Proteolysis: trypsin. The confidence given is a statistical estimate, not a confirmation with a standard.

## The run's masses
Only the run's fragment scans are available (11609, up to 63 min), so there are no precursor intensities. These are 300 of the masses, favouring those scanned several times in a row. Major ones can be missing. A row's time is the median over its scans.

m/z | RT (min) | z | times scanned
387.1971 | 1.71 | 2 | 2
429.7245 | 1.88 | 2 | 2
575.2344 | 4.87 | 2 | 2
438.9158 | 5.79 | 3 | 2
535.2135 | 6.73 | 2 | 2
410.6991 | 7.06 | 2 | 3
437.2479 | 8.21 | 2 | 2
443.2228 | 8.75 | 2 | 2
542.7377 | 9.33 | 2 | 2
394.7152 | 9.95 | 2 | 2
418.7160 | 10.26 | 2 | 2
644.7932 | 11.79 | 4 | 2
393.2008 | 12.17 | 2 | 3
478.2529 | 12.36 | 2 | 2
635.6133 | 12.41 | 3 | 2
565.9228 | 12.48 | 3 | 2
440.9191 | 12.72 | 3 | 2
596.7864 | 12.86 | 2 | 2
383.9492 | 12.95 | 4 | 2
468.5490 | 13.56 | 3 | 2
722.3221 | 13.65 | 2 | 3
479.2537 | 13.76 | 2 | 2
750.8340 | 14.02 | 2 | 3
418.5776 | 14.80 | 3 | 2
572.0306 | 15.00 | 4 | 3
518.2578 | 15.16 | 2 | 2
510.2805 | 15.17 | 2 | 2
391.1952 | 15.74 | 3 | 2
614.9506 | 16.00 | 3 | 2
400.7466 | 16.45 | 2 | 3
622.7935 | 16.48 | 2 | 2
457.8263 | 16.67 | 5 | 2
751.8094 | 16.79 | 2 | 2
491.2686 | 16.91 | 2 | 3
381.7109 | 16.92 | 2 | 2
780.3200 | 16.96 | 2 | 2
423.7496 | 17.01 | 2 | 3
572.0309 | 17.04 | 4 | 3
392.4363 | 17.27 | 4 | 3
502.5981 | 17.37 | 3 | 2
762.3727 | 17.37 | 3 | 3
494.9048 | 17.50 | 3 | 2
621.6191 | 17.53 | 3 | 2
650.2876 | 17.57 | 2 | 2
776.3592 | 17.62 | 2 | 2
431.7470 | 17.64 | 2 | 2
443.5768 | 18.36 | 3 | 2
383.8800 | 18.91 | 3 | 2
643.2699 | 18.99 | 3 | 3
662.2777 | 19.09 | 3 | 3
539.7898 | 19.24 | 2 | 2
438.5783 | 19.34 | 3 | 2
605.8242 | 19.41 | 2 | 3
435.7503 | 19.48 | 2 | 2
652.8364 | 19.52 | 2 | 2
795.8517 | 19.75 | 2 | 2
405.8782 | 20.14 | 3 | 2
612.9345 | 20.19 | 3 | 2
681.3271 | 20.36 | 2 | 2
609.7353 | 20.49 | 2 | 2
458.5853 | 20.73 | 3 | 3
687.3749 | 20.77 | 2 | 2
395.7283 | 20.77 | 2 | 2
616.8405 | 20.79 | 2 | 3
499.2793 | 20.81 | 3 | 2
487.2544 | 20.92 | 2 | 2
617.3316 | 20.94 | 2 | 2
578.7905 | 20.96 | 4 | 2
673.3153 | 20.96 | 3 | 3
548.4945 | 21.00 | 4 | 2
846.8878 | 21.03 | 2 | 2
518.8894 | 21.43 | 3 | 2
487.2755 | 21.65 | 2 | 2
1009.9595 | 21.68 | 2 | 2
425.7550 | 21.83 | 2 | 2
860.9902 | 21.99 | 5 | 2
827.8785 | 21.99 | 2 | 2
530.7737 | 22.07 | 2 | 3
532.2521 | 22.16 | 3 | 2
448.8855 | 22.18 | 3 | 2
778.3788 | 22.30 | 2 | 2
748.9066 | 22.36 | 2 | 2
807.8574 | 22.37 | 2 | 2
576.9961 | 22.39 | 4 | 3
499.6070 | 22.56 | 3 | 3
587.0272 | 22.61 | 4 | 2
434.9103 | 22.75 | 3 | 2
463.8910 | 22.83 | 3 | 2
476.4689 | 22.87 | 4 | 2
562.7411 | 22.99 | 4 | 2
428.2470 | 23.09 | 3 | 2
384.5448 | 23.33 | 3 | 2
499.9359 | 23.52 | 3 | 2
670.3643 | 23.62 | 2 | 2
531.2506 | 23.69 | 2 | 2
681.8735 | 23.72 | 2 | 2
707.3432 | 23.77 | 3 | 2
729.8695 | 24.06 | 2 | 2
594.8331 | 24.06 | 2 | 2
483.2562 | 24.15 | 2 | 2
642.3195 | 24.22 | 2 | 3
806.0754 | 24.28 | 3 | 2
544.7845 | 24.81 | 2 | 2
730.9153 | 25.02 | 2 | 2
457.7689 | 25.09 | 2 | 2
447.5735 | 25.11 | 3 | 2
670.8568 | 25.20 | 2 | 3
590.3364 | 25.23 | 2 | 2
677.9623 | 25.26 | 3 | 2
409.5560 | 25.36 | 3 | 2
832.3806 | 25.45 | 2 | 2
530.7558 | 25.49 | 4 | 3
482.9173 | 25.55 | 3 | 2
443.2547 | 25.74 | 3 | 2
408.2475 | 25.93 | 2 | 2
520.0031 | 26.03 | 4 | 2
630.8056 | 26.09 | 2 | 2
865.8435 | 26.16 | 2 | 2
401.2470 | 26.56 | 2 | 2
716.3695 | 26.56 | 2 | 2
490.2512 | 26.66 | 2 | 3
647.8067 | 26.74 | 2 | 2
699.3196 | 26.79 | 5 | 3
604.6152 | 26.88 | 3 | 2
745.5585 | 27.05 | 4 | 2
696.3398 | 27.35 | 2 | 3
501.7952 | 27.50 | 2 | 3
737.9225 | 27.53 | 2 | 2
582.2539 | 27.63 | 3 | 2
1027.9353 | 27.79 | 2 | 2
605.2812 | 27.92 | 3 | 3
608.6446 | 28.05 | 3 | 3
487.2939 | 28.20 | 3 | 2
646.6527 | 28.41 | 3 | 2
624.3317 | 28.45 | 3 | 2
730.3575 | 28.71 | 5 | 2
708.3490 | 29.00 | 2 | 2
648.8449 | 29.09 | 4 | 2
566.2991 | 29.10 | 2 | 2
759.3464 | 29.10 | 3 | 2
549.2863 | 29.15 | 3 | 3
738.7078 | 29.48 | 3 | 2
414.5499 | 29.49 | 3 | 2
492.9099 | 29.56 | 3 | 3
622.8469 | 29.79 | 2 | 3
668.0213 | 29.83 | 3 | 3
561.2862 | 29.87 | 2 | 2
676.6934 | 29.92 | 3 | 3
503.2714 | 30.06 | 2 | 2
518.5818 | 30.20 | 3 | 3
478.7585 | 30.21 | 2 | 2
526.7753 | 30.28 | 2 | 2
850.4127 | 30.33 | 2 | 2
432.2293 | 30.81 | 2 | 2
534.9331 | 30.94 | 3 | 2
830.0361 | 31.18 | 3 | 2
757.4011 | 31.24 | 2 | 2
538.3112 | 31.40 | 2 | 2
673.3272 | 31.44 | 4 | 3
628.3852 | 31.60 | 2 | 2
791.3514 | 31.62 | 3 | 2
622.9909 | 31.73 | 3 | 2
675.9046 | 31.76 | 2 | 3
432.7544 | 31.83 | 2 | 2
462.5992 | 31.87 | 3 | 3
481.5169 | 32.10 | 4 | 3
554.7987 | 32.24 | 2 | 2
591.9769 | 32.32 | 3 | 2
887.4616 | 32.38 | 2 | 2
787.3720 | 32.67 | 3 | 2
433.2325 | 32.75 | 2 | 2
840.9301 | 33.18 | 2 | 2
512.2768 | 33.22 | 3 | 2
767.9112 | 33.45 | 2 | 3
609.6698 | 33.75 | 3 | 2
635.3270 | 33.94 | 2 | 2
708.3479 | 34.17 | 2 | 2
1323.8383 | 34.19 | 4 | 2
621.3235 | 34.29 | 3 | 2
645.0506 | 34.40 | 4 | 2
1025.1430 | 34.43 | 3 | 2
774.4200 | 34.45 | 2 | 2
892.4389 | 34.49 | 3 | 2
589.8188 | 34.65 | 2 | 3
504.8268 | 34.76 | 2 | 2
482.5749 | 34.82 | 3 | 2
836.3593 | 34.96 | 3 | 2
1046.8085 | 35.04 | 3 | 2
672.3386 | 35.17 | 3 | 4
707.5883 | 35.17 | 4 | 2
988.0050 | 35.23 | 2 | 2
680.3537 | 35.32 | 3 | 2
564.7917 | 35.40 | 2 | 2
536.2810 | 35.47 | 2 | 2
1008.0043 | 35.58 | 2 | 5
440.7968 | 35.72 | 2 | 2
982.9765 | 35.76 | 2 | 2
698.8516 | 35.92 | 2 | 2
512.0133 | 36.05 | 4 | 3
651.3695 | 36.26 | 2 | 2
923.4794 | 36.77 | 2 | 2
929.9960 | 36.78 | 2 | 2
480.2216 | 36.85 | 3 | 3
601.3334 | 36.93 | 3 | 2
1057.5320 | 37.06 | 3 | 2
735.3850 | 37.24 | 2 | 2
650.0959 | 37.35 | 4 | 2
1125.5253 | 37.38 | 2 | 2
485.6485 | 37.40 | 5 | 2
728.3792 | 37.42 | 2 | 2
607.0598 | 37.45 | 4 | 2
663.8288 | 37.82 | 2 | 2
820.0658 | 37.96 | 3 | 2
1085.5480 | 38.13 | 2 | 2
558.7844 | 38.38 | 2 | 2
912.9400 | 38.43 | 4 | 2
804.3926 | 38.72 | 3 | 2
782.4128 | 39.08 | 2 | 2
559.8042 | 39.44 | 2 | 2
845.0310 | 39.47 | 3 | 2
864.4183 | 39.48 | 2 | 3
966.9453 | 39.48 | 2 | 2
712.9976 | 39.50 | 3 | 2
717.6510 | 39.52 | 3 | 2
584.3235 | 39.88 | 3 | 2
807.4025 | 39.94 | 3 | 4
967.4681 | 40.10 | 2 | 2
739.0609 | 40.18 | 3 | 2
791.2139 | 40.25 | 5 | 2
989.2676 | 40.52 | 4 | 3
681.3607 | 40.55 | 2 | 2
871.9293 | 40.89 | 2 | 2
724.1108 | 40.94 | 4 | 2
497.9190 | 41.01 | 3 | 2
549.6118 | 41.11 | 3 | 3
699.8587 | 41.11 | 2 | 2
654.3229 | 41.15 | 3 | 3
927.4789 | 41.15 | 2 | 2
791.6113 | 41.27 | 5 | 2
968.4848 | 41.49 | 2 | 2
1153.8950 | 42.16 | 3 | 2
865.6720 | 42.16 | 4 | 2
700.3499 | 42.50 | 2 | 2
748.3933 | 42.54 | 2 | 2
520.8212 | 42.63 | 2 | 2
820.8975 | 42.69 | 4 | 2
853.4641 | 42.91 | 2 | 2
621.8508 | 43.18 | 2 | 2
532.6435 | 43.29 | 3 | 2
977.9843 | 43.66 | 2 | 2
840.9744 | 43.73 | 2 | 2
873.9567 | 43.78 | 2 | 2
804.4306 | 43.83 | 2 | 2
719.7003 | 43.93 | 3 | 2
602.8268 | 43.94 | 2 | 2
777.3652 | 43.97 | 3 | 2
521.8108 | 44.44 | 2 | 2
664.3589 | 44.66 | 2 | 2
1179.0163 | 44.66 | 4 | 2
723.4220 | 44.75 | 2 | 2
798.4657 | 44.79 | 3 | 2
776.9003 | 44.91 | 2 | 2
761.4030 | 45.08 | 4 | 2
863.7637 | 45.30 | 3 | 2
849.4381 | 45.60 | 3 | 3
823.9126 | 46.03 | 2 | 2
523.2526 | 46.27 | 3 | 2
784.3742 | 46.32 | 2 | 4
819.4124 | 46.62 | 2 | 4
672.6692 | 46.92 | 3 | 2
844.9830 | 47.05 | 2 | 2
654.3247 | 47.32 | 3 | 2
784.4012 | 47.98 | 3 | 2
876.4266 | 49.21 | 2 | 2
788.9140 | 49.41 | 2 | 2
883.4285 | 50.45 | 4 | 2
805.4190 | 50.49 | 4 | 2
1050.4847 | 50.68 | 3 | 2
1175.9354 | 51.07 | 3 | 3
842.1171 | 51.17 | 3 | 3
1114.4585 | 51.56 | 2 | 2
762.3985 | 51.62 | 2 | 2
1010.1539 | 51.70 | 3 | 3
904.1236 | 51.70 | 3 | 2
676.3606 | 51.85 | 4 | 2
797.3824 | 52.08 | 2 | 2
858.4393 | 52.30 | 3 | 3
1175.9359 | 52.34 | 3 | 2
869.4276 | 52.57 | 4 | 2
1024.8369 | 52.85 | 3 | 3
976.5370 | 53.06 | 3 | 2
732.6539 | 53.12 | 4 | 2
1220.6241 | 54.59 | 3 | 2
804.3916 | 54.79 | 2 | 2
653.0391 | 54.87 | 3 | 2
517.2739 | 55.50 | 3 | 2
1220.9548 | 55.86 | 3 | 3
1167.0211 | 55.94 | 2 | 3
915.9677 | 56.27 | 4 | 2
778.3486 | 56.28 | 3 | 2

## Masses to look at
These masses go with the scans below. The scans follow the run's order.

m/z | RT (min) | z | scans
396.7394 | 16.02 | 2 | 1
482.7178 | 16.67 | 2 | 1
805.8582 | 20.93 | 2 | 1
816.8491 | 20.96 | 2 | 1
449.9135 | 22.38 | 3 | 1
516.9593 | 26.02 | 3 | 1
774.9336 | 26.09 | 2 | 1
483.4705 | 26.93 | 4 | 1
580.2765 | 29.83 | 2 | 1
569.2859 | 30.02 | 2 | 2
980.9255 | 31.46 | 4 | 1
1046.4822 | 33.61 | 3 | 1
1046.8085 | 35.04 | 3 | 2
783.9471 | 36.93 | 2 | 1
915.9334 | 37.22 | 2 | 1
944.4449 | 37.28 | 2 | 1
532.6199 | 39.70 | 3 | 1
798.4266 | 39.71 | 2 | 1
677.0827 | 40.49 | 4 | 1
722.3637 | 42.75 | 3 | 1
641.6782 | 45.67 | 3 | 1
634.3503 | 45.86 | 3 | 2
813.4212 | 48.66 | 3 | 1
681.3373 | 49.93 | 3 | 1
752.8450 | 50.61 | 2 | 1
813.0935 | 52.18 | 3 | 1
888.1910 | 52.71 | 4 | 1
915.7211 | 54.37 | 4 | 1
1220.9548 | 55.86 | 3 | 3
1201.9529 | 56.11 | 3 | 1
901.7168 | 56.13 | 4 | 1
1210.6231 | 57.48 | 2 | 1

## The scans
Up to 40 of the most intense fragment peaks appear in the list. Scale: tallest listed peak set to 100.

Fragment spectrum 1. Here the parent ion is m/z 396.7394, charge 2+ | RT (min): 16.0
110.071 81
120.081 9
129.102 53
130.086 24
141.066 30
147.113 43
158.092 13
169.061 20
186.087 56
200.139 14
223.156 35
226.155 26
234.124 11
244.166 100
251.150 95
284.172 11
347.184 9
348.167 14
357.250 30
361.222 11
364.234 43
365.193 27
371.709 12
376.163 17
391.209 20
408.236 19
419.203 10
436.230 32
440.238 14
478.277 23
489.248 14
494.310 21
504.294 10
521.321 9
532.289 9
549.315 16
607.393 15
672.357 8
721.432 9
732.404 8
Peak labels: Imm-H at 110.071 | y1-H2O at 129.102 | y1-NH3 at 130.086 | y1 at 147.113 | a2 at 158.092 | b2-NH3 at 169.061 | b2 at 186.087 | internal-LH-CO at 223.156 | y2-H2O at 226.155 | y2 at 244.166 | internal-LH at 251.150 | y3 at 357.250 | y6^2 at 361.222 | internal-LHL at 364.234 | internal-NLH at 365.193 | a4 at 408.236 | b4-NH3 at 419.203 | b4 at 436.230 | internal-NLHL at 478.277 | y4 at 494.310 | a5 at 521.321 | b5-NH3 at 532.289 | b5 at 549.315 | y5 at 607.393 | y6 at 721.432
Best hit: ANLHLPK
Assignment confidence: high
Other contenders: none

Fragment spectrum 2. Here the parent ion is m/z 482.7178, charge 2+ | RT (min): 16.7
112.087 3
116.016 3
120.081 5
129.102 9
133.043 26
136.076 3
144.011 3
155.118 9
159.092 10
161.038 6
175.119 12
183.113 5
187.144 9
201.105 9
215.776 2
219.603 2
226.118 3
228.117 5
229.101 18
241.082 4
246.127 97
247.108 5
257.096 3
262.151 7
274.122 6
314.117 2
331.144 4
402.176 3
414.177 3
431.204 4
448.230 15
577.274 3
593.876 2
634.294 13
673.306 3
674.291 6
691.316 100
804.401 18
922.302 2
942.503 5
Peak labels: Imm-R-NH3 at 112.087 | a1 at 133.043 | Imm-W at 159.092 | y1 at 175.119 | a2 at 246.127 | y2 at 262.151 | b2 at 274.122 | b3 at 331.144 | y3-NH3 at 431.204 | y3 at 448.230 | y4 at 577.274 | y5 at 634.294 | y6-H2O at 673.306 | y6-NH3 at 674.291 | y6 at 691.316 | y7 at 804.401
Best hit: C(+57.02)LGGEWSR
Assignment confidence: high
Other contenders: none

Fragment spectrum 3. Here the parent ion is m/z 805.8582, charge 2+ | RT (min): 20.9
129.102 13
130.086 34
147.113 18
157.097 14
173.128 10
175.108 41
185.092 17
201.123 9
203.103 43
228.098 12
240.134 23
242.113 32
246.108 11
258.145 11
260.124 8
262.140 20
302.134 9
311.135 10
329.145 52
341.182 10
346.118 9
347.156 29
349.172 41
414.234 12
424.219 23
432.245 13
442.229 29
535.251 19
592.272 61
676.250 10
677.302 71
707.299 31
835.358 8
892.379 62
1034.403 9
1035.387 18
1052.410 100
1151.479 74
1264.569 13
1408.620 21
Peak labels: y1-H2O at 129.102 | y1-NH3 at 130.086 | y1 at 147.113 | internal-SI-CO at 173.128 | a2 at 175.108 | b2-H2O at 185.092 | internal-SI at 201.123 | b2 at 203.103 | internal-TGS-H2O at 228.098 | internal-GSI-H2O at 240.134 | b3-H2O at 242.113 | internal-TGS at 246.108 | internal-GSI at 258.145 | b3 at 260.124 | y2 at 262.140 | b4-H2O at 329.145 | internal-C(+57.02)GQ at 346.118 | b4 at 347.156 | y3 at 349.172 | b5-H2O at 442.229 | y4 at 535.251 | y5 at 592.272 | y6 at 707.299 | y7 at 835.358 | y8 at 892.379 | y9-H2O at 1034.403 | y9-NH3 at 1035.387 | y9 at 1052.410 | y10 at 1151.479 | y11 at 1264.569 | y13 at 1408.620
Best hit: TTGSIVC(+57.02)GQDGWSDK
Assignment confidence: high
Other contenders: none

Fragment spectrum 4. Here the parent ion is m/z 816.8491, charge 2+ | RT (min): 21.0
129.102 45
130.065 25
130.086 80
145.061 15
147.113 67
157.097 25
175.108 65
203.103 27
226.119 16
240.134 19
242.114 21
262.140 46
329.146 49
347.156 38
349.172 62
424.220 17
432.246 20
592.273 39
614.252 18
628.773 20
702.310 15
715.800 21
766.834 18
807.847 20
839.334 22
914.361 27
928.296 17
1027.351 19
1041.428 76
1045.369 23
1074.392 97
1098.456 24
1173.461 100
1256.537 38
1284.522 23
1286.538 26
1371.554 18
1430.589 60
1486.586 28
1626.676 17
Relative to scan 3, this peptide measures about 21.98 Da heavier. The peaks in common include that scan's b2, b4, y1, y2, y3 and y5. Moved by the same mass: that scan's y8 to 914.361, y9 to 1074.392, y10 to 1173.461, y11 to 1286.538, y13 to 1430.589.
Peak labels: y1-H2O at 129.102 | y1-NH3 at 130.086 | internal-GS at 145.061 | y1 at 147.113 | a2 at 175.108 | b2 at 203.103 | b3-H2O at 242.114 | y2 at 262.140 | b4-H2O at 329.146 | b4 at 347.156 | y3 at 349.172 | y5 at 592.273 | y13^2 at 715.800 | precursor-H2O^2 at 807.847 | y7-H2O at 839.334 | y8 at 914.361 | b10 at 1041.428 | y9 at 1074.392 | b11 at 1098.456 | y10 at 1173.461 | a12 at 1256.537 | b12 at 1284.522 | y11 at 1286.538 | b13 at 1371.554 | y13 at 1430.589 | b14 at 1486.586
Best hit: TTGSIVC(+57.02)GQDGWSDK and a sodium ion in place of a proton (+21.982 Da), position not fixed by the fragments
Assignment confidence: fairly high
Other contenders: none

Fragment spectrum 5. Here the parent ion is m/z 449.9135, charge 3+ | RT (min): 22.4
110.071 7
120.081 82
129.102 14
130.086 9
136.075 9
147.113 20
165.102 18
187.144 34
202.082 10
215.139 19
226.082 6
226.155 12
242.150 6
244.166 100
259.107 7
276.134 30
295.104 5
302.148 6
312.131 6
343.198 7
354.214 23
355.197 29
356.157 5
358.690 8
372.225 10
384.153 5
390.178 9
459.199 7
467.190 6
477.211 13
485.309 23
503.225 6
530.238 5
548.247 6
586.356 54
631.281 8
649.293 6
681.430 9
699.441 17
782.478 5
Peak labels: Imm-F at 120.081 | y1-H2O at 129.102 | y1-NH3 at 130.086 | y1 at 147.113 | internal-TL-CO at 187.144 | internal-NS at 202.082 | internal-TL at 215.139 | y2-H2O at 226.155 | internal-IQ at 242.150 | y2 at 244.166 | b2-NH3 at 259.107 | b2 at 276.134 | internal-TIQ at 343.198 | y3-H2O at 354.214 | y3-NH3 at 355.197 | y3 at 372.225 | b3 at 390.178 | b4-H2O at 459.199 | b4 at 477.211 | y4 at 485.309 | b5-H2O at 530.238 | b5 at 548.247 | y5 at 586.356 | b6-H2O at 631.281 | b6 at 649.293 | y6-H2O at 681.430 | y6 at 699.441 | y7-H2O at 782.478
Best hit: FQNSATLTIQPK
Assignment confidence: high
Other contenders: none

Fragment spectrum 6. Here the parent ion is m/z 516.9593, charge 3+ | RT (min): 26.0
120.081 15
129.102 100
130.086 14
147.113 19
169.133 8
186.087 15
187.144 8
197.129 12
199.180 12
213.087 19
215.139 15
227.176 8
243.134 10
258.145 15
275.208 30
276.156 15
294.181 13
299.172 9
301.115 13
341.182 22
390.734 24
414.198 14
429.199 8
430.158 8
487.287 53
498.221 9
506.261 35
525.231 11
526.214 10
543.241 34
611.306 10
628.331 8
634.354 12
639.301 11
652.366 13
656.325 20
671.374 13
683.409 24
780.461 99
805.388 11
Peak labels: y1-H2O at 129.102 | y1-NH3 at 130.086 | y1 at 147.113 | internal-PV-CO at 169.133 | internal-AN at 186.087 | internal-PV at 197.129 | internal-LI-CO at 199.180 | internal-PD at 213.087 | a2 at 215.139 | internal-LI at 227.176 | b2 at 243.134 | y2 at 275.208 | internal-PPV at 294.181 | internal-ANL at 299.172 | internal-DAN at 301.115 | internal-PDK at 341.182 | y7^2 at 390.734 | internal-DANL at 414.198 | b4 at 429.199 | internal-EDAN at 430.158 | y4 at 487.287 | internal-PPVPD at 506.261 | b5-H2O at 525.231 | b5-NH3 at 526.214 | b5 at 543.241 | a6 at 628.331 | internal-PPVPDK at 634.354 | b6-NH3 at 639.301 | b6 at 656.325 | y6 at 683.409 | y7 at 780.461
Best hit: IEDANLIPPVPDKK
Assignment confidence: high
Other contenders: none

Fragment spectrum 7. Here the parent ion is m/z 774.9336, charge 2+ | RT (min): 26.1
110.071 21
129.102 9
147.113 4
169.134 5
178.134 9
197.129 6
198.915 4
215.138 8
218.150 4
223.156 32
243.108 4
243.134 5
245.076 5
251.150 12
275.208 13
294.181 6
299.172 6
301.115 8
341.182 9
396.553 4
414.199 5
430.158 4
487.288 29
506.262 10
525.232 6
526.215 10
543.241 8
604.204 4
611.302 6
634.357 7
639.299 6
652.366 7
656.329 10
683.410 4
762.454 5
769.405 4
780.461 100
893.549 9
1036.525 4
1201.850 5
The same neutral mass as scan 6, at another charge and at about the same time. Shared peaks include that scan's b2, b5, b6, y1, y2, y4, y6 and y7.
Peak labels: y1-H2O at 129.102 | y1 at 147.113 | internal-PV-CO at 169.134 | internal-PV at 197.129 | a2 at 215.138 | b2 at 243.134 | internal-ED at 245.076 | y2 at 275.208 | internal-PPV at 294.181 | internal-ANL at 299.172 | internal-DAN at 301.115 | internal-PDK at 341.182 | internal-DANL at 414.199 | internal-EDAN at 430.158 | y4 at 487.288 | internal-PPVPD at 506.262 | b5-H2O at 525.232 | b5-NH3 at 526.215 | b5 at 543.241 | internal-PPVPDK at 634.357 | b6-NH3 at 639.299 | b6 at 656.329 | y6 at 683.410 | y7-H2O at 762.454 | b7 at 769.405 | y7 at 780.461 | y8 at 893.549
Best hit: IEDANLIPPVPDKK
Assignment confidence: high
Other contenders: none

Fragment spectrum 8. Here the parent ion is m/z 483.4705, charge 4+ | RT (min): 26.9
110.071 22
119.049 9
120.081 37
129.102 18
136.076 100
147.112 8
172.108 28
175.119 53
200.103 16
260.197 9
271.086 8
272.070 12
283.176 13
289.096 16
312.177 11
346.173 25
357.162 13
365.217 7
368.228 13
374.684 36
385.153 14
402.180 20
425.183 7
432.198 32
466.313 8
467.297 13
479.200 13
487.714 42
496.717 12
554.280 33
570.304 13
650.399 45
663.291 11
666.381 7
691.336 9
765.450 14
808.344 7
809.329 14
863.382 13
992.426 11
Peak labels: Imm-H at 110.071 | Imm-F at 120.081 | Imm-Y at 136.076 | y1 at 175.119 | b2-H2O at 271.086 | b2-NH3 at 272.070 | b2 at 289.096 | y2 at 312.177 | y5^2 at 346.173 | y6^2 at 374.684 | b3-NH3 at 385.153 | b3 at 402.180 | internal-FNY at 425.183 | y7^2 at 432.198 | y8-H2O^2 at 487.714 | y8^2 at 496.717 | y4 at 554.280 | b5 at 663.291 | y5 at 691.336 | b6-H2O at 808.344 | b6-NH3 at 809.329 | y7 at 863.382 | y8 at 992.426
Best hit: QC(+57.02)IFNYLEN(+0.98)GHNQHR
Assignment confidence: fairly high
Other contenders: none

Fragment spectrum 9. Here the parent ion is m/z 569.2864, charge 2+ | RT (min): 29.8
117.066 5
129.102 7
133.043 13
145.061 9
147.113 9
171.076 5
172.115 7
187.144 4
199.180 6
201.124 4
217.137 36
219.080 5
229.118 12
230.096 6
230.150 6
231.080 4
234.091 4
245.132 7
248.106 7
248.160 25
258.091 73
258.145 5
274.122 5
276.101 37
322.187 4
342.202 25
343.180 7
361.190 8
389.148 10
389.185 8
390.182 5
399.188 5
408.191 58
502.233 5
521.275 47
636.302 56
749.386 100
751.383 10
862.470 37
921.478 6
Peak labels: a2 at 117.066 | y1-H2O at 129.102 | Imm-C(cam) at 133.043 | b2 at 145.061 | y1 at 147.113 | internal-LD-CO at 201.124 | internal-MI-CO at 217.137 | internal-SM at 219.080 | internal-LD at 229.118 | y2-H2O at 230.150 | internal-MI at 245.132 | a3 at 248.106 | y2 at 248.160 | b3-H2O at 258.091 | internal-IC(+57.02) at 274.122 | b3 at 276.101 | internal-ILD at 342.202 | a4 at 361.190 | internal-DIC(+57.02) at 389.148 | b4 at 389.185 | y3-H2O at 390.182 | y3 at 408.191 | internal-LDIC(+57.02) at 502.233 | y4 at 521.275 | y5 at 636.302 | y6 at 749.386 | y7 at 862.470
Best hit: GSMILDIC(+57.02)TK
Assignment confidence: high
Other contenders: none

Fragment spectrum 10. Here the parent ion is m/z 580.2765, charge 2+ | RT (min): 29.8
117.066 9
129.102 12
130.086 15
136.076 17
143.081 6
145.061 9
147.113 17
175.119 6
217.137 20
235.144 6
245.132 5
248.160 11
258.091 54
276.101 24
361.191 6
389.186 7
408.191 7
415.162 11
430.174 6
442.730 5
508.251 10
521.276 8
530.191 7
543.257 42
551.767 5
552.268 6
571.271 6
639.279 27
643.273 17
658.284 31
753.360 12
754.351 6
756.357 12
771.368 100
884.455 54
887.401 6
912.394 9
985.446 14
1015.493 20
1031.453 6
Against scan 9, the neutral mass is about 21.98 Da heavier. The peaks in common include scan 9's b2, b3, b4, y1, y2, y3 and y4. Shifted by that mass: scan 9's y5 to 658.284, y6 to 771.368, y7 to 884.455.
Peak labels: a2 at 117.066 | y1-H2O at 129.102 | y1-NH3 at 130.086 | b2 at 145.061 | y1 at 147.113 | internal-MI-CO at 217.137 | internal-MI at 245.132 | y2 at 248.160 | b3-H2O at 258.091 | b3 at 276.101 | a4 at 361.191 | b4 at 389.186 | y3 at 408.191 | y7^2 at 442.730 | y8^2 at 508.251 | y4 at 521.276 | y9-NH3^2 at 543.257 | y9^2 at 551.767 | y9^2 isotope at 552.268 | precursor-H2O^2 at 571.271 | b6 at 639.279 | y5 at 658.284 | y6-H2O at 753.360 | y6 at 771.368 | y7 at 884.455 | b8 at 912.394 | y8 at 1015.493
Best hit: GSMILDIC(+57.02)TK with a sodium ion in place of a proton (+21.982 Da) (unlocalised)
Assignment confidence: fairly high
Other contenders: none

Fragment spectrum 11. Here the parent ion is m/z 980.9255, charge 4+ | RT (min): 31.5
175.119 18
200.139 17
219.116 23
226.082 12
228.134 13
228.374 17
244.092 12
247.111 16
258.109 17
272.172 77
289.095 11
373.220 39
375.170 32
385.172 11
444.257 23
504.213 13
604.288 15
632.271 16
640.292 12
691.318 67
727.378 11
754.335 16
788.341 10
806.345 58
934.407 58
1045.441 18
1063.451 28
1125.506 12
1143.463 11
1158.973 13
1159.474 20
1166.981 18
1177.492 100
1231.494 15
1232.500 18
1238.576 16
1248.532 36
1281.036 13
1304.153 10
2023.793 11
Peak labels: y1 at 175.119 | internal-VQ-CO at 200.139 | a2 at 219.116 | internal-NE-H2O at 226.082 | internal-VQ at 228.134 | internal-NE at 244.092 | b2 at 247.111 | internal-QE at 258.109 | y2 at 272.172 | internal-QC(+57.02) at 289.095 | y3 at 373.220 | b3 at 375.170 | y4 at 444.257 | b4 at 504.213 | y5 at 604.288 | b5 at 632.271 | y6 at 691.318 | y7-H2O at 788.341 | y7 at 806.345 | y8 at 934.407 | y9-H2O at 1045.441 | y9 at 1063.451 | y10-H2O at 1159.474 | b19^2 at 1166.981 | y10 at 1177.492 | y11-NH3 at 1231.494 | y11-NH3 isotope at 1232.500 | y11 at 1248.532
Best hit: M(+15.99)VQEQC(+57.02)C(+57.02)QNQLEELHC(+57.02)ATGINLANEQDSC(+57.02)ATPR
Assignment confidence: high
Other contenders: none

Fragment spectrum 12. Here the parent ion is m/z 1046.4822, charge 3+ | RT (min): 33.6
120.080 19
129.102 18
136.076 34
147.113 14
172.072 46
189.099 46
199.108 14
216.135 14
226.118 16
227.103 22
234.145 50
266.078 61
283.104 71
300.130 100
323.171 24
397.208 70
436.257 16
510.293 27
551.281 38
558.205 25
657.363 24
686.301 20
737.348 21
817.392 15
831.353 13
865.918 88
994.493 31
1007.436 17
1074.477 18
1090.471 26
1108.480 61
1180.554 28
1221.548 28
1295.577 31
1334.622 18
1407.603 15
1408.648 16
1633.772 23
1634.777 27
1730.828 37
Peak labels: Imm-F at 120.080 | y1-H2O at 129.102 | Imm-Y at 136.076 | y1 at 147.113 | b2 at 172.072 | y3^2 at 199.108 | y2-H2O at 216.135 | internal-QP at 226.118 | internal-PE at 227.103 | y2 at 234.145 | b3-NH3 at 283.104 | b3 at 300.130 | internal-PPQ at 323.171 | y3 at 397.208 | internal-PPQL at 436.257 | y4 at 510.293 | internal-PPQLD at 551.281 | internal-PESED at 558.205 | y5 at 657.363 | internal-PESEDK at 686.301 | y14^2 at 817.392 | y15^2 at 865.918 | y8 at 994.493 | y10 at 1180.554 | y11 at 1295.577 | b13 at 1407.603 | y14 at 1633.772 | y14 isotope at 1634.777 | y15 at 1730.828
Best hit: NGQPESEDKYGTTPPQLDADSSYFLYSK
Assignment confidence: fairly high
Other contenders: none

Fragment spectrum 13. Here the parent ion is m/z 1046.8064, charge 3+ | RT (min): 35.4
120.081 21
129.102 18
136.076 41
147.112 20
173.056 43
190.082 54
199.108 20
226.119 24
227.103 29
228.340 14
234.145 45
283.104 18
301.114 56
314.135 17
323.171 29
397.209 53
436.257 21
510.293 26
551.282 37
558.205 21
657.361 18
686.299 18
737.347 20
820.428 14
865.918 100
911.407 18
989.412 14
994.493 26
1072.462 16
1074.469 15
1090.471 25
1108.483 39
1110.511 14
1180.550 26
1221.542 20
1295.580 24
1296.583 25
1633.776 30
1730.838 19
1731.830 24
Against scan 12, the neutral mass is about 0.97 Da heavier. The peaks in common include that scan's y4, y5, y8, y10, y11, y14, y15 and y15^2.
Peak labels: Imm-F at 120.081 | y1-H2O at 129.102 | Imm-Y at 136.076 | y1 at 147.112 | b2 at 173.056 | y3^2 at 199.108 | internal-QP at 226.119 | internal-PE at 227.103 | y2 at 234.145 | b3-H2O at 283.104 | b3 at 301.114 | internal-PES at 314.135 | internal-PPQ at 323.171 | y3 at 397.209 | internal-PPQL at 436.257 | y4 at 510.293 | internal-PPQLD at 551.282 | internal-PESED at 558.205 | y5 at 657.361 | internal-PESEDK at 686.299 | y6 at 820.428 | y15^2 at 865.918 | y8 at 994.493 | y10 at 1180.550 | y11 at 1295.580 | y11 isotope at 1296.583 | y14 at 1633.776 | y15 at 1730.838 | y15 isotope at 1731.830
Best hit: N(+0.98)GQPESEDKYGTTPPQLDADSSYFLYSK
Assignment confidence: fairly high
Other contenders: none

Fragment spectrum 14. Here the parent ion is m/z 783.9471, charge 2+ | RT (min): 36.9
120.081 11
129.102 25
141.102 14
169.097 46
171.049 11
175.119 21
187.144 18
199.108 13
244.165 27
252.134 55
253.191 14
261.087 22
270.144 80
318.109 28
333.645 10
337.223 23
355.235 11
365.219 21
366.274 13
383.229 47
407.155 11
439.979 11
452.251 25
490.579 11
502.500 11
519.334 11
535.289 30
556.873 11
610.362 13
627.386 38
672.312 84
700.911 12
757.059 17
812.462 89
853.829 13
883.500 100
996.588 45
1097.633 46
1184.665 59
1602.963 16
Peak labels: a2 at 141.102 | b2 at 169.097 | y1 at 175.119 | b3-H2O at 252.134 | b3 at 270.144 | a4 at 355.235 | b4-H2O at 365.219 | b4 at 383.229 | b5-H2O at 452.251 | y5-NH3 at 610.362 | y5 at 627.386 | b9 at 812.462 | y8 at 883.500 | y9 at 996.588 | y10 at 1097.633 | y11 at 1184.665
Best hit: (+26.02)-AATLSTLAGQPLLER
Assignment confidence: fairly high
Other contenders: none

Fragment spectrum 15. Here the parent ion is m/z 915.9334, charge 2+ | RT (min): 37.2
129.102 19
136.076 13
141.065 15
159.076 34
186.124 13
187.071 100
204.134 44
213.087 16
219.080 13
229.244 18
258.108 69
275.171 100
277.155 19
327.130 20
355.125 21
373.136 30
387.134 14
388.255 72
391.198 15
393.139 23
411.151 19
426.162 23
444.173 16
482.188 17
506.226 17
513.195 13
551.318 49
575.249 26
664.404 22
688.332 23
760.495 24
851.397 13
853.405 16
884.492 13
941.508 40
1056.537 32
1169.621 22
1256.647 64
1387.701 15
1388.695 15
Peak labels: y1-H2O at 129.102 | Imm-Y at 136.076 | a2 at 159.076 | y2-H2O at 186.124 | b2 at 187.071 | y2 at 204.134 | internal-MS at 219.080 | b3 at 258.108 | y3 at 275.171 | internal-YL at 277.155 | b4-H2O at 355.125 | b4 at 373.136 | y4 at 388.255 | internal-GGYL at 391.198 | internal-DGGY at 393.139 | b5-H2O at 426.162 | b5 at 444.173 | y5 at 551.318 | y6 at 664.404 | y8 at 884.492 | y9 at 941.508 | y10 at 1056.537 | y11 at 1169.621 | y12 at 1256.647 | y13 at 1387.701 | y13 isotope at 1388.695
Best hit: GEADAMSLDGGYLYIAGK
Assignment confidence: high
Other contenders: none

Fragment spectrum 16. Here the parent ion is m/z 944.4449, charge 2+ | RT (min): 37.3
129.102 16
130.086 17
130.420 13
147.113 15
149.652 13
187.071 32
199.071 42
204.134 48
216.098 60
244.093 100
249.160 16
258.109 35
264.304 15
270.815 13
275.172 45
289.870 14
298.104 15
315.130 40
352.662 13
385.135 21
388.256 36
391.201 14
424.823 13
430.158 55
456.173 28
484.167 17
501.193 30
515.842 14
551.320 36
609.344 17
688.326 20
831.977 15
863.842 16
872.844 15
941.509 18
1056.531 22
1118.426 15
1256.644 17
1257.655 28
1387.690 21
Compared with scan 15, the neutral mass is about 57.02 Da heavier. Shared peaks include that scan's y2, y3, y4, y5, y9, y10, y12 and y13. Moved by the same mass: that scan's b2 to 244.093, b3 to 315.130, b4 to 430.158, b5 to 501.193.
Peak labels: y1-H2O at 129.102 | y1-NH3 at 130.086 | y1 at 147.113 | internal-AD at 187.071 | y2 at 204.134 | a2 at 216.098 | b2 at 244.093 | internal-ADA at 258.109 | y3 at 275.172 | b3 at 315.130 | y4 at 388.256 | internal-GGYL at 391.201 | b4 at 430.158 | b5 at 501.193 | y5 at 551.320 | y9 at 941.509 | y10 at 1056.531 | y12 at 1256.644 | y13 at 1387.690
Best hit: (+57.02)-GEADAMSLDGGYLYIAGK
Assignment confidence: low
Other contenders: GE(+57.02)ADAMSLDGGYLYIAGK (very low)
Positional isomers that this scan does not fully resolve.

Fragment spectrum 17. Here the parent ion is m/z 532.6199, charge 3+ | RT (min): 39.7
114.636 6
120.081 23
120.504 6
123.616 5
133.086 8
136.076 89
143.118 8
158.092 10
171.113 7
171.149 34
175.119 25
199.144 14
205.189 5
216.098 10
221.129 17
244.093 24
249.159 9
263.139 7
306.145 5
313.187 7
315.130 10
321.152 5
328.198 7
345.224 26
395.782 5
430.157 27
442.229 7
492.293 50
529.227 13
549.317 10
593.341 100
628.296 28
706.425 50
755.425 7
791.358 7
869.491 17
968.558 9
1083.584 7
Peak labels: Imm-F at 120.081 | Imm-Y at 136.076 | internal-GI-CO at 143.118 | y1-NH3 at 158.092 | internal-GI at 171.113 | a2 at 171.149 | y1 at 175.119 | b2 at 199.144 | internal-NE-CO at 216.098 | internal-NE at 244.093 | internal-VY at 263.139 | internal-TFG at 306.145 | b3 at 313.187 | internal-NEA at 315.130 | y3-NH3 at 328.198 | y3 at 345.224 | internal-NEAD at 430.157 | b4 at 442.229 | y4 at 492.293 | y5 at 593.341 | b6 at 628.296 | y6 at 706.425 | y7 at 869.491 | y8 at 968.558 | y9 at 1083.584
Best hit: VVNEADVYITFGIR
Assignment confidence: high
Other contenders: none

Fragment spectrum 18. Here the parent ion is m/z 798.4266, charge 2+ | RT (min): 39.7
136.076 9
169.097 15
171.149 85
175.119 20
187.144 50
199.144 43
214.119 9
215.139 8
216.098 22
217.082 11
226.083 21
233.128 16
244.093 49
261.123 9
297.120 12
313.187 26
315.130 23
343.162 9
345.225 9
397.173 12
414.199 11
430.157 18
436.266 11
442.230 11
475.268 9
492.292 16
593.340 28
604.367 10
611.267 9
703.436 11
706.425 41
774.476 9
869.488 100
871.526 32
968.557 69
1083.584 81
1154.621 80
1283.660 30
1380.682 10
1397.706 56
The same neutral mass as scan 17, in a different charge state and at about the same time. Recurring here: scan 17's y1, y3, y4, y5, y6, y7, y8 and y9.
Peak labels: Imm-Y at 136.076 | a2 at 171.149 | y1 at 175.119 | b2 at 199.144 | internal-VN at 214.119 | internal-NE-CO at 216.098 | internal-NE-H2O at 226.083 | internal-NE at 244.093 | internal-NEA-H2O at 297.120 | b3 at 313.187 | internal-NEA at 315.130 | internal-VNE at 343.162 | y3 at 345.225 | internal-VNEA at 414.199 | internal-NEAD at 430.157 | b4 at 442.230 | y4-NH3 at 475.268 | y4 at 492.292 | y5 at 593.340 | b6-NH3 at 611.267 | y6 at 706.425 | y7 at 869.488 | y8 at 968.557 | y9 at 1083.584 | y10 at 1154.621 | y11 at 1283.660 | y12-NH3 at 1380.682 | y12 at 1397.706
Best hit: VVNEADVYITFGIR
Assignment confidence: high
Other contenders: none
Probable second peptide in the scan: TISEVQLSVSAGSPYPAVGSLTVK (3+), giving b2 at 215.139 | y6 at 604.367 | y7 at 703.436 | y8 at 774.476 | y9 at 871.526

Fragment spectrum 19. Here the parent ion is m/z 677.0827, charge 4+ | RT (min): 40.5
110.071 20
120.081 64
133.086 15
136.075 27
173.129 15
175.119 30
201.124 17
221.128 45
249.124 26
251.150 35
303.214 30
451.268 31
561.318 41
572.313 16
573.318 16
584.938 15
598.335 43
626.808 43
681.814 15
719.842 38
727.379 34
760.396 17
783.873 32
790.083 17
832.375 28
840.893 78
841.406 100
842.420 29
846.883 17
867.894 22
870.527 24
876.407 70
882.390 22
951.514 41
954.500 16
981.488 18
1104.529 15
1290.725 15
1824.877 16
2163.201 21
Peak labels: Imm-H at 110.071 | Imm-F at 120.081 | Imm-Y at 136.075 | internal-TV-CO at 173.129 | y1 at 175.119 | internal-TV at 201.124 | b2 at 251.150 | b4 at 451.268 | y4 at 561.318 | b5 at 598.335 | y9^2 at 626.808 | y11^2 at 719.842 | b6 at 727.379 | y12^2 at 783.873 | y13-NH3^2 at 832.375 | y13^2 at 840.893 | y14-NH3^2 at 867.894 | y14^2 at 876.407 | b8 at 954.500 | y7 at 981.488
Best hit: HLTVFENLANQADRDQYELLC(+57.02)R
Assignment confidence: high
Other contenders: none

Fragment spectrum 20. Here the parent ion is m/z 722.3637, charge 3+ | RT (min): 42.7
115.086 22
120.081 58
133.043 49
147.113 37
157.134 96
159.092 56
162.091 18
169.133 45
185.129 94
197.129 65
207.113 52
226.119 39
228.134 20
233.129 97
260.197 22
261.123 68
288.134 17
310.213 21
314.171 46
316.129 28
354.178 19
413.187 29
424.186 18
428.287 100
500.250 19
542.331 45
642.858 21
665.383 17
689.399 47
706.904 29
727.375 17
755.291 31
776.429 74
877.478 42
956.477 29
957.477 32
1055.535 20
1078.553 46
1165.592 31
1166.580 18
Peak labels: Imm-F at 120.081 | Imm-C(cam) at 133.043 | y1 at 147.113 | a2 at 157.134 | Imm-W at 159.092 | b2 at 185.129 | internal-LGG at 228.134 | y2 at 260.197 | internal-EW-CO at 288.134 | b3 at 314.171 | internal-EW at 316.129 | y4 at 428.287 | b4 at 500.250 | y5 at 542.331 | y6 at 689.399 | b7 at 727.375 | y7 at 776.429 | y8 at 877.478 | y11 at 1078.553 | y12 at 1165.592
Best hit: ALEWLGGIC(+57.02)SGGSTSFNPALK
Assignment confidence: high
Other contenders: none

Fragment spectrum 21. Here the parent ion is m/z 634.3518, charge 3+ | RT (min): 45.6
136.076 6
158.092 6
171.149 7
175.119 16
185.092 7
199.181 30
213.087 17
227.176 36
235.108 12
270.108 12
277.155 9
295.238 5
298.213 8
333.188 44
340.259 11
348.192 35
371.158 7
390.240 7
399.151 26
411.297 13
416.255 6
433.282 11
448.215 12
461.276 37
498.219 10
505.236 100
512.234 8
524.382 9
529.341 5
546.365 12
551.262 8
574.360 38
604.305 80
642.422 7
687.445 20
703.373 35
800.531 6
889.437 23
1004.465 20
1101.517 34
Peak labels: Imm-Y at 136.076 | y1-NH3 at 158.092 | y1 at 175.119 | internal-PD-CO at 185.092 | a2 at 199.181 | internal-PD at 213.087 | b2 at 227.176 | internal-YA at 235.108 | internal-PDG at 270.108 | internal-IY at 277.155 | internal-AIL at 298.213 | y3 at 333.188 | b3 at 340.259 | internal-IYA at 348.192 | internal-LIY at 390.240 | internal-PDGE at 399.151 | y4 at 448.215 | internal-LIYA at 461.276 | internal-PDGEV at 498.219 | y5 at 505.236 | a5 at 546.365 | y11^2 at 551.262 | b5 at 574.360 | y6 at 604.305 | b6 at 687.445 | y7 at 703.373 | b7 at 800.531 | y9 at 889.437 | y10 at 1004.465 | y11 at 1101.517
Best hit: LLIYAILPDGEVVGDSAR
Assignment confidence: high
Other contenders: none

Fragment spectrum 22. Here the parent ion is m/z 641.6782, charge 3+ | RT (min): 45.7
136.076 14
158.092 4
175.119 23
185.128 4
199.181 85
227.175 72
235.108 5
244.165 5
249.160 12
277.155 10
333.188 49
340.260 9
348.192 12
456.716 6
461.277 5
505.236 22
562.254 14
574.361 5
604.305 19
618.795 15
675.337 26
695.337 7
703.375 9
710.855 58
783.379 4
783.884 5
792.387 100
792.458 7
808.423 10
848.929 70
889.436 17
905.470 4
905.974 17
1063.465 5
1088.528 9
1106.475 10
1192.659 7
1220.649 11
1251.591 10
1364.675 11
Relative to scan 21, this peptide measures about 21.98 Da heavier. Shared peaks include scan 21's b2, b3, b5, y1, y3, y5, y6 and y7. Moved by the same mass, divided by the ion's charge: scan 21's y11^2 to 562.254.
Peak labels: Imm-Y at 136.076 | y1-NH3 at 158.092 | y1 at 175.119 | internal-AI at 185.128 | a2 at 199.181 | b2 at 227.175 | internal-YA at 235.108 | internal-IY-CO at 249.160 | internal-IY at 277.155 | y3 at 333.188 | b3 at 340.260 | internal-IYA at 348.192 | internal-LIYA at 461.277 | y5 at 505.236 | y11^2 at 562.254 | b5 at 574.361 | y6 at 604.305 | y12^2 at 618.795 | y13^2 at 675.337 | y7 at 703.375 | y14^2 at 710.855 | y15-H2O^2 at 783.379 | y15-H2O^2 isotope at 783.884 | y15^2 at 792.387 | y16^2 at 848.929 | y17^2 at 905.470 | y11-NH3 at 1106.475 | a11 at 1192.659 | b11 at 1220.649
Best hit: LLIYAILPDGEVVGDSAR, carrying a sodium ion in place of a proton (+21.982 Da) at an undetermined site
Assignment confidence: fairly high
Other contenders: none

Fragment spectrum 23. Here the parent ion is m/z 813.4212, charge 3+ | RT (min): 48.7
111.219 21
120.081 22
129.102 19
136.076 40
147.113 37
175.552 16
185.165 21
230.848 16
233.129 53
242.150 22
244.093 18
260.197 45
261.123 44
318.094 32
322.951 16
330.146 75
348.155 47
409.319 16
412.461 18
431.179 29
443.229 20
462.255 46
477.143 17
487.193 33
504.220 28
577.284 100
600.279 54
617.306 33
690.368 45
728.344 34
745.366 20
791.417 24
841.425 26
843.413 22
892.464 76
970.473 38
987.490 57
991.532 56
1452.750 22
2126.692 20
Peak labels: Imm-F at 120.081 | y1-H2O at 129.102 | Imm-Y at 136.076 | y1 at 147.113 | internal-PY-CO at 233.129 | internal-LQ at 242.150 | y2 at 260.197 | internal-PY at 261.123 | internal-N(+0.98)SD at 318.094 | internal-PYS-H2O at 330.146 | internal-PYS at 348.155 | internal-LN(+0.98)SD at 431.179 | y4 at 462.255 | b4-NH3 at 487.193 | b4 at 504.220 | y5 at 577.284 | b5-NH3 at 600.279 | b5 at 617.306 | y6 at 690.368 | b6-NH3 at 728.344 | b6 at 745.366 | y7 at 791.417 | b7-NH3 at 841.425 | y8 at 892.464 | b8-NH3 at 970.473 | b8 at 987.490 | y9 at 991.532
Best hit: QNFNLQLEPYSLVTTLN(+0.98)SDLK
Assignment confidence: high
Other contenders: none

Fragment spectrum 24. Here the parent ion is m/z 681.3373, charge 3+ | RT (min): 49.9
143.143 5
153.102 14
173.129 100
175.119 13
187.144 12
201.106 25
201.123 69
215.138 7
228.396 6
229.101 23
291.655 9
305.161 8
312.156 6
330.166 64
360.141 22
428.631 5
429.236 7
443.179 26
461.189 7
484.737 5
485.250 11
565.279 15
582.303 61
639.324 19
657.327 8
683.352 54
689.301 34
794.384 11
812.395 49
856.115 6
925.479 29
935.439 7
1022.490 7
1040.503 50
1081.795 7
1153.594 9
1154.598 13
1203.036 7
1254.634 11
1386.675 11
Peak labels: a2 at 173.129 | y1 at 175.119 | internal-TL-CO at 187.144 | internal-PM-CO at 201.106 | b2 at 201.123 | internal-TL at 215.138 | internal-PM at 229.101 | y4^2 at 291.655 | y2-NH3 at 305.161 | b3-H2O at 312.156 | b3 at 330.166 | internal-PMM at 360.141 | b4 at 429.236 | internal-PMMT at 461.189 | y3 at 485.250 | y4-NH3 at 565.279 | y4 at 582.303 | b6-H2O at 639.324 | b6 at 657.327 | y5 at 683.352 | internal-PMMTLD at 689.301 | y6-H2O at 794.384 | y6 at 812.395 | y7 at 925.479 | y8-H2O at 1022.490 | y8 at 1040.503 | y9 at 1153.594 | y10 at 1254.634
Best hit: TVEVPMMTLDLETPYFR
Assignment confidence: high
Other contenders: none

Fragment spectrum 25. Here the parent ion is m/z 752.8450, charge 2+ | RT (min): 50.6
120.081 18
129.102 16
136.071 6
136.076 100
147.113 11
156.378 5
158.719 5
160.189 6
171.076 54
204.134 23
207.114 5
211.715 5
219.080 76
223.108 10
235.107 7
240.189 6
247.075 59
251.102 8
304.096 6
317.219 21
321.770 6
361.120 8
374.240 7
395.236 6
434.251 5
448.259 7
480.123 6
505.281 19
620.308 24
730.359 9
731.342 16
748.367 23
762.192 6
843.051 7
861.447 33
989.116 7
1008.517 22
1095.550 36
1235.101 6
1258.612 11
Peak labels: Imm-F at 120.081 | y1-H2O at 129.102 | Imm-Y at 136.076 | y1 at 147.113 | internal-SF-CO at 207.114 | a2 at 219.080 | internal-YS-CO at 223.108 | internal-SF at 235.107 | b2 at 247.075 | internal-YS at 251.102 | internal-D(+57.02)M at 304.096 | y3 at 317.219 | internal-D(+57.02)MG at 361.120 | y4 at 448.259 | y5 at 620.308 | y6-H2O at 730.359 | y6-NH3 at 731.342 | y6 at 748.367 | y7 at 861.447 | y8 at 1008.517 | y9 at 1095.550 | y10 at 1258.612
Best hit: DMYSFLQD(+57.02)MGLK
Assignment confidence: low
Other contenders: DMYSFLQDM(+57.02)GLK (very low); DMYSFLQDMGLK(+57.02) (very low)
Positional isomers that this scan does not fully resolve.

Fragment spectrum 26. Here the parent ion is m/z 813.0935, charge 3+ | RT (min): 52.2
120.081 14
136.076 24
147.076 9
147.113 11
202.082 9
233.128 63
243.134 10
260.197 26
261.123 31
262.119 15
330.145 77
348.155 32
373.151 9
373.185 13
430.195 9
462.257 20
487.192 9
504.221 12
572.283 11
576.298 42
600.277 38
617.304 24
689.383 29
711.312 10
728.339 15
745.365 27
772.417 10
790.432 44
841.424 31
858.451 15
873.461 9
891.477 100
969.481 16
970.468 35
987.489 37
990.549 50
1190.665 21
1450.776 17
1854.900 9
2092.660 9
Compared with scan 23, the neutral mass is about 0.98 Da lighter. The peaks in common include that scan's b4, b5, b6, b8, y1, y2 and y4. Moved by the same mass: that scan's y5 to 576.298, y6 to 689.383, y7 to 790.432, y8 to 891.477, y9 to 990.549.
Peak labels: Imm-F at 120.081 | Imm-Y at 136.076 | y1 at 147.113 | internal-NS at 202.082 | internal-PY-CO at 233.128 | internal-LE at 243.134 | y2 at 260.197 | internal-PY at 261.123 | internal-NF at 262.119 | internal-PYS-H2O at 330.145 | internal-PYS at 348.155 | b3-NH3 at 373.151 | internal-LNSD at 430.195 | y4 at 462.257 | b4-NH3 at 487.192 | b4 at 504.221 | y5 at 576.298 | b5-NH3 at 600.277 | b5 at 617.304 | y6 at 689.383 | b6-NH3 at 728.339 | b6 at 745.365 | y7-H2O at 772.417 | y7 at 790.432 | b7-NH3 at 841.424 | b7 at 858.451 | y8-H2O at 873.461 | y8 at 891.477 | b8-H2O at 969.481 | b8-NH3 at 970.468 | b8 at 987.489 | y9 at 990.549 | y11 at 1190.665 | y13 at 1450.776
Best hit: QNFNLQLEPYSLVTTLNSDLK
Assignment confidence: high
Other contenders: none

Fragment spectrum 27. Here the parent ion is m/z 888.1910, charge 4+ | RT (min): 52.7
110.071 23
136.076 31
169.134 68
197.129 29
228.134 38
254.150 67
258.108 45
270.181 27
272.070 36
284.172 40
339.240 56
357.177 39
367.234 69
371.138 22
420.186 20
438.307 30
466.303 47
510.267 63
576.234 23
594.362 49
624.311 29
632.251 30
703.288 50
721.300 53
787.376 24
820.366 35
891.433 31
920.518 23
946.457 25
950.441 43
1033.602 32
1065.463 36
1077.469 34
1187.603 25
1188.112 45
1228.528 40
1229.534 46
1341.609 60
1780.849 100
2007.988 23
Peak labels: Imm-H at 110.071 | Imm-Y at 136.076 | internal-VP-CO at 169.134 | internal-VP at 197.129 | internal-VQ at 228.134 | internal-PVG at 254.150 | internal-QE at 258.108 | internal-VGL at 270.181 | b2-H2O at 272.070 | y2 at 284.172 | internal-VQE at 357.177 | internal-PVGL at 367.234 | b3-H2O at 371.138 | internal-PVGLV at 466.303 | y4 at 510.267 | internal-PVGLVQ at 594.362 | y5 at 624.311 | b6-H2O at 632.251 | b7-H2O at 703.288 | b7 at 721.300 | y6 at 787.376 | b8 at 820.366 | y16-NH3^2 at 946.457 | y7 at 950.441 | y8 at 1065.463 | b10 at 1077.469 | y21^2 at 1187.603 | y21^2 isotope at 1188.112 | y9 at 1228.528 | y9 isotope at 1229.534 | y10 at 1341.609 | y15 at 1780.849 | y17 at 2007.988
Best hit: EC(+57.02)VGFGAVQEVPVGLVQPASAILYDYYNPEHK
Assignment confidence: fairly high
Other contenders: none

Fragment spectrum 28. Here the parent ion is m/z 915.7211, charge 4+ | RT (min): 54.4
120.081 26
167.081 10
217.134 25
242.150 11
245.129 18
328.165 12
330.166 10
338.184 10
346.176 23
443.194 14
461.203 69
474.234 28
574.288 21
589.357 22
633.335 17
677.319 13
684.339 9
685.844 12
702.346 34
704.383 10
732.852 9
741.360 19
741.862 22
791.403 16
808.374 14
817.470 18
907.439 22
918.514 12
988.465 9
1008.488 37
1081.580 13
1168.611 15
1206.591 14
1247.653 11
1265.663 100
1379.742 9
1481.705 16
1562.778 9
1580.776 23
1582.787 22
Peak labels: Imm-F at 120.081 | internal-PF-CO at 217.134 | internal-LQ at 242.150 | internal-PF at 245.129 | internal-PTF-H2O at 328.165 | internal-TDL at 330.166 | internal-SIH at 338.184 | internal-PTF at 346.176 | internal-PFTD at 461.203 | internal-PTFQ at 474.234 | internal-PFTDL at 574.288 | y5 at 589.357 | y11^2 at 633.335 | internal-PSYTLD at 677.319 | internal-PFTDLQ at 702.346 | y6 at 704.383 | b13-NH3^2 at 732.852 | b13^2 at 741.360 | b13^2 isotope at 741.862 | b7 at 808.374 | y7 at 817.470 | b8 at 907.439 | y8 at 918.514 | b9 at 1008.488 | y9 at 1081.580 | y10 at 1168.611 | b11 at 1206.591 | y11-H2O at 1247.653 | y11 at 1265.663 | b13 at 1481.705 | b14-H2O at 1562.778 | b14 at 1580.776
Best hit: NNQNSIHVTPTFQVPFTDLQIPSYTLDLSEIK
Assignment confidence: fairly high
Other contenders: none

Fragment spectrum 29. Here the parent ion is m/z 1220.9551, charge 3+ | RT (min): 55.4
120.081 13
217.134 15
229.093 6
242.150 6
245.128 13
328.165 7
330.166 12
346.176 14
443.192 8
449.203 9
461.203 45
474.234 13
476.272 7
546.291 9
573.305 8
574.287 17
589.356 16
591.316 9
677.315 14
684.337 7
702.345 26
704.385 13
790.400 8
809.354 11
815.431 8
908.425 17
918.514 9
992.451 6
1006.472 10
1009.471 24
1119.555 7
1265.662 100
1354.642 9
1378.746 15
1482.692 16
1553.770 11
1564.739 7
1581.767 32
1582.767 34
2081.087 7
Against scan 28, this peptide measures about 0.99 Da heavier. The peaks in common include that scan's y5, y6, y8 and y11. Moved by the same mass: scan 28's b7 to 809.354, b8 to 908.425, b9 to 1009.471, b13 to 1482.692, b14 to 1581.767.
Peak labels: Imm-F at 120.081 | internal-PF-CO at 217.134 | b2 at 229.093 | internal-LQ at 242.150 | internal-PF at 245.128 | internal-PTF-H2O at 328.165 | internal-TDL at 330.166 | internal-PTF at 346.176 | internal-PSYT at 449.203 | internal-PFTD at 461.203 | internal-PTFQ at 474.234 | y4 at 476.272 | internal-PTFQV at 573.305 | internal-PFTDL at 574.287 | y5 at 589.356 | internal-PSYTLD at 677.315 | internal-PFTDLQ at 702.345 | y6 at 704.385 | b7 at 809.354 | b8 at 908.425 | y8 at 918.514 | b9-NH3 at 992.451 | b9 at 1009.471 | y11 at 1265.662 | b12 at 1354.642 | y12 at 1378.746 | b13 at 1482.692 | a14 at 1553.770 | b14-NH3 at 1564.739 | b14 at 1581.767 | b14 isotope at 1582.767
Best hit: NNQN(+0.98)SIHVTPTFQVPFTDLQIPSYTLDLSEIK
Assignment confidence: medium
Other contenders: NNQ(+0.98)NSIHVTPTFQVPFTDLQIPSYTLDLSEIK (very low); NN(+0.98)QNSIHVTPTFQVPFTDLQIPSYTLDLSEIK (very low)
Positional isomers that this scan does not fully resolve.

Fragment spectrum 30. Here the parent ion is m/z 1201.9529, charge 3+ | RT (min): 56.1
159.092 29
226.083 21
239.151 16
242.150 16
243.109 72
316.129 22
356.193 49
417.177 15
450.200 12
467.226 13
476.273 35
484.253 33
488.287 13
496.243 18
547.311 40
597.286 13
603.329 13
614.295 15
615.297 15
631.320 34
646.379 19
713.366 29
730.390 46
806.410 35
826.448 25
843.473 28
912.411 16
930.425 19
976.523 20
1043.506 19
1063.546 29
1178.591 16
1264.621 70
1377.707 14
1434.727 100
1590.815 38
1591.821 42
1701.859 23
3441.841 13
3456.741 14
Peak labels: Imm-W at 159.092 | b2-NH3 at 226.083 | internal-QL at 242.150 | b2 at 243.109 | internal-WE at 316.129 | b3 at 356.193 | internal-TWE at 417.177 | b4-NH3 at 467.226 | y4 at 476.273 | b4 at 484.253 | internal-LQFV at 488.287 | y5 at 547.311 | a5 at 603.329 | b5-NH3 at 614.295 | internal-PDSLTT at 615.297 | b5 at 631.320 | y6 at 646.379 | b6-NH3 at 713.366 | b6 at 730.390 | y7 at 806.410 | b7-NH3 at 826.448 | b7 at 843.473 | y9 at 976.523 | y10 at 1063.546 | y12 at 1264.621 | y13 at 1377.707 | y14 at 1434.727 | y16 at 1590.815 | y16 isotope at 1591.821 | y17-NH3 at 1701.859
Best hit: NQLQFVLPDSLTTWEIQGVGISNSGIC(+57.02)VADTLK
Assignment confidence: high
Other contenders: none

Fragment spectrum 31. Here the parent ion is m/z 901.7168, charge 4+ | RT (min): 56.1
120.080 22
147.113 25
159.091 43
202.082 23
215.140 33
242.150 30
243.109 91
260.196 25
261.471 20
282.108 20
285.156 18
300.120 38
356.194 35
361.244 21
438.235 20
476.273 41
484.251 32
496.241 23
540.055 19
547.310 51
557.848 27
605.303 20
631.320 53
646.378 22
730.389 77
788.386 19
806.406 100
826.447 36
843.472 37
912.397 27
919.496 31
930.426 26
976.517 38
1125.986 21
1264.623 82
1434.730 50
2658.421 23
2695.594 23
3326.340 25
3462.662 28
The same neutral mass as scan 30, in a different charge state and at about the same time. Shared peaks include scan 30's b7, y4, y5, y6, y7, y9, y12 and y14.
Peak labels: Imm-F at 120.080 | y1 at 147.113 | Imm-W at 159.091 | internal-SN at 202.082 | internal-LT at 215.140 | internal-QL at 242.150 | b2 at 243.109 | y2 at 260.196 | internal-PDS-H2O at 282.108 | internal-QGV at 285.156 | internal-PDS at 300.120 | b3 at 356.194 | y3 at 361.244 | y4 at 476.273 | b4 at 484.251 | y5 at 547.310 | b5 at 631.320 | y6 at 646.378 | b6 at 730.389 | y7 at 806.406 | b7-NH3 at 826.447 | b7 at 843.472 | y8 at 919.496 | y9 at 976.517 | y12 at 1264.623 | y14 at 1434.730
Best hit: NQLQFVLPDSLTTWEIQGVGISNSGIC(+57.02)VADTLK
Assignment confidence: high
Other contenders: none

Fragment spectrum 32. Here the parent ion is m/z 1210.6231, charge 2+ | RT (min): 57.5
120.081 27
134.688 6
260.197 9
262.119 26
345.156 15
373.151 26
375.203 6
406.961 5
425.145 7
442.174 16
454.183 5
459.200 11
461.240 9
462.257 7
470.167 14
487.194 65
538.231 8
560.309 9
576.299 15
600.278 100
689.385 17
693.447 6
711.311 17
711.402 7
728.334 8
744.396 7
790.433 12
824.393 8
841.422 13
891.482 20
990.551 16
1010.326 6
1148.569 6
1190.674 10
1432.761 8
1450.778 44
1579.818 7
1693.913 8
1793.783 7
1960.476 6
Against scan 26, the neutral mass is about 17.03 Da lighter. Recurring here: that scan's y4, y5, y6, y7, y8, y9, y11 and y13. Moved by the same mass: that scan's b4 to 487.194, b5 to 600.278, b6 to 728.334, b7 to 841.422.
Peak labels: Imm-F at 120.081 | y2 at 260.197 | internal-NF at 262.119 | a3 at 345.156 | b3 at 373.151 | internal-FNL at 375.203 | a4 at 459.200 | internal-PYSL at 461.240 | y4 at 462.257 | b4-NH3 at 470.167 | b4 at 487.194 | internal-PYSLV at 560.309 | y5 at 576.299 | b5 at 600.278 | y6 at 689.385 | b6-NH3 at 711.311 | b6 at 728.334 | y7 at 790.433 | b7-NH3 at 824.393 | b7 at 841.422 | y8 at 891.482 | y9 at 990.551 | y11 at 1190.674 | y13-H2O at 1432.761 | y13 at 1450.778 | y14 at 1579.818
Best hit: (-17.03)-QNFNLQLEPYSLVTTLNSDLK
Assignment confidence: high
Other contenders: none

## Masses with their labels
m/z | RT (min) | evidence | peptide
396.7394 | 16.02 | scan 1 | ANLHLPK
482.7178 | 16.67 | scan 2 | C(+57.02)LGGEWSR
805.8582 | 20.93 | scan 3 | TTGSIVC(+57.02)GQDGWSDK
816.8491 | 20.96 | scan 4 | TTGSIVC(+57.02)GQDGWSDK and a sodium ion in place of a proton (+21.982 Da), position not fixed by the fragments
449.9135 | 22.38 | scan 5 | FQNSATLTIQPK
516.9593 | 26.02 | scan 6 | IEDANLIPPVPDKK
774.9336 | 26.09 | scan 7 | IEDANLIPPVPDKK
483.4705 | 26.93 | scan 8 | QC(+57.02)IFNYLEN(+0.98)GHNQHR
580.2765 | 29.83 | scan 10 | GSMILDIC(+57.02)TK plus a sodium ion in place of a proton (+21.982 Da), site not determined
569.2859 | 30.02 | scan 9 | GSMILDIC(+57.02)TK
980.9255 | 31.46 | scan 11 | M(+15.99)VQEQC(+57.02)C(+57.02)QNQLEELHC(+57.02)ATGINLANEQDSC(+57.02)ATPR
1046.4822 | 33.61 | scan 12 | NGQPESEDKYGTTPPQLDADSSYFLYSK
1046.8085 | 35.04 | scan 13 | N(+0.98)GQPESEDKYGTTPPQLDADSSYFLYSK
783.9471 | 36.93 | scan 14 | (+26.02)-AATLSTLAGQPLLER
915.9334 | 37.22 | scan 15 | GEADAMSLDGGYLYIAGK
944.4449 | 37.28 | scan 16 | (+57.02)-GEADAMSLDGGYLYIAGK (uncertain)
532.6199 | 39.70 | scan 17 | VVNEADVYITFGIR
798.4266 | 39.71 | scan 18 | VVNEADVYITFGIR
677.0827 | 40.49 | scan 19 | HLTVFENLANQADRDQYELLC(+57.02)R
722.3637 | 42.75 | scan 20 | ALEWLGGIC(+57.02)SGGSTSFNPALK
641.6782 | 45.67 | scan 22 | LLIYAILPDGEVVGDSAR + a sodium ion in place of a proton (+21.982 Da) (site open)
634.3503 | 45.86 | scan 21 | LLIYAILPDGEVVGDSAR
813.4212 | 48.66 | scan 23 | QNFNLQLEPYSLVTTLN(+0.98)SDLK
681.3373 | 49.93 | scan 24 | TVEVPMMTLDLETPYFR
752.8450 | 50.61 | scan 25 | DMYSFLQD(+57.02)MGLK (only a guess)
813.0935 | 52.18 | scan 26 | QNFNLQLEPYSLVTTLNSDLK
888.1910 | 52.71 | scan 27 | EC(+57.02)VGFGAVQEVPVGLVQPASAILYDYYNPEHK
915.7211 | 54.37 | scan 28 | NNQNSIHVTPTFQVPFTDLQIPSYTLDLSEIK
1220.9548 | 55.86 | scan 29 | NNQN(+0.98)SIHVTPTFQVPFTDLQIPSYTLDLSEIK (site uncertain)
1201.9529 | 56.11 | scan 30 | NQLQFVLPDSLTTWEIQGVGISNSGIC(+57.02)VADTLK
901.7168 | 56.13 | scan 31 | NQLQFVLPDSLTTWEIQGVGISNSGIC(+57.02)VADTLK
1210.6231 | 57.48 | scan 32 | (-17.03)-QNFNLQLEPYSLVTTLNSDLK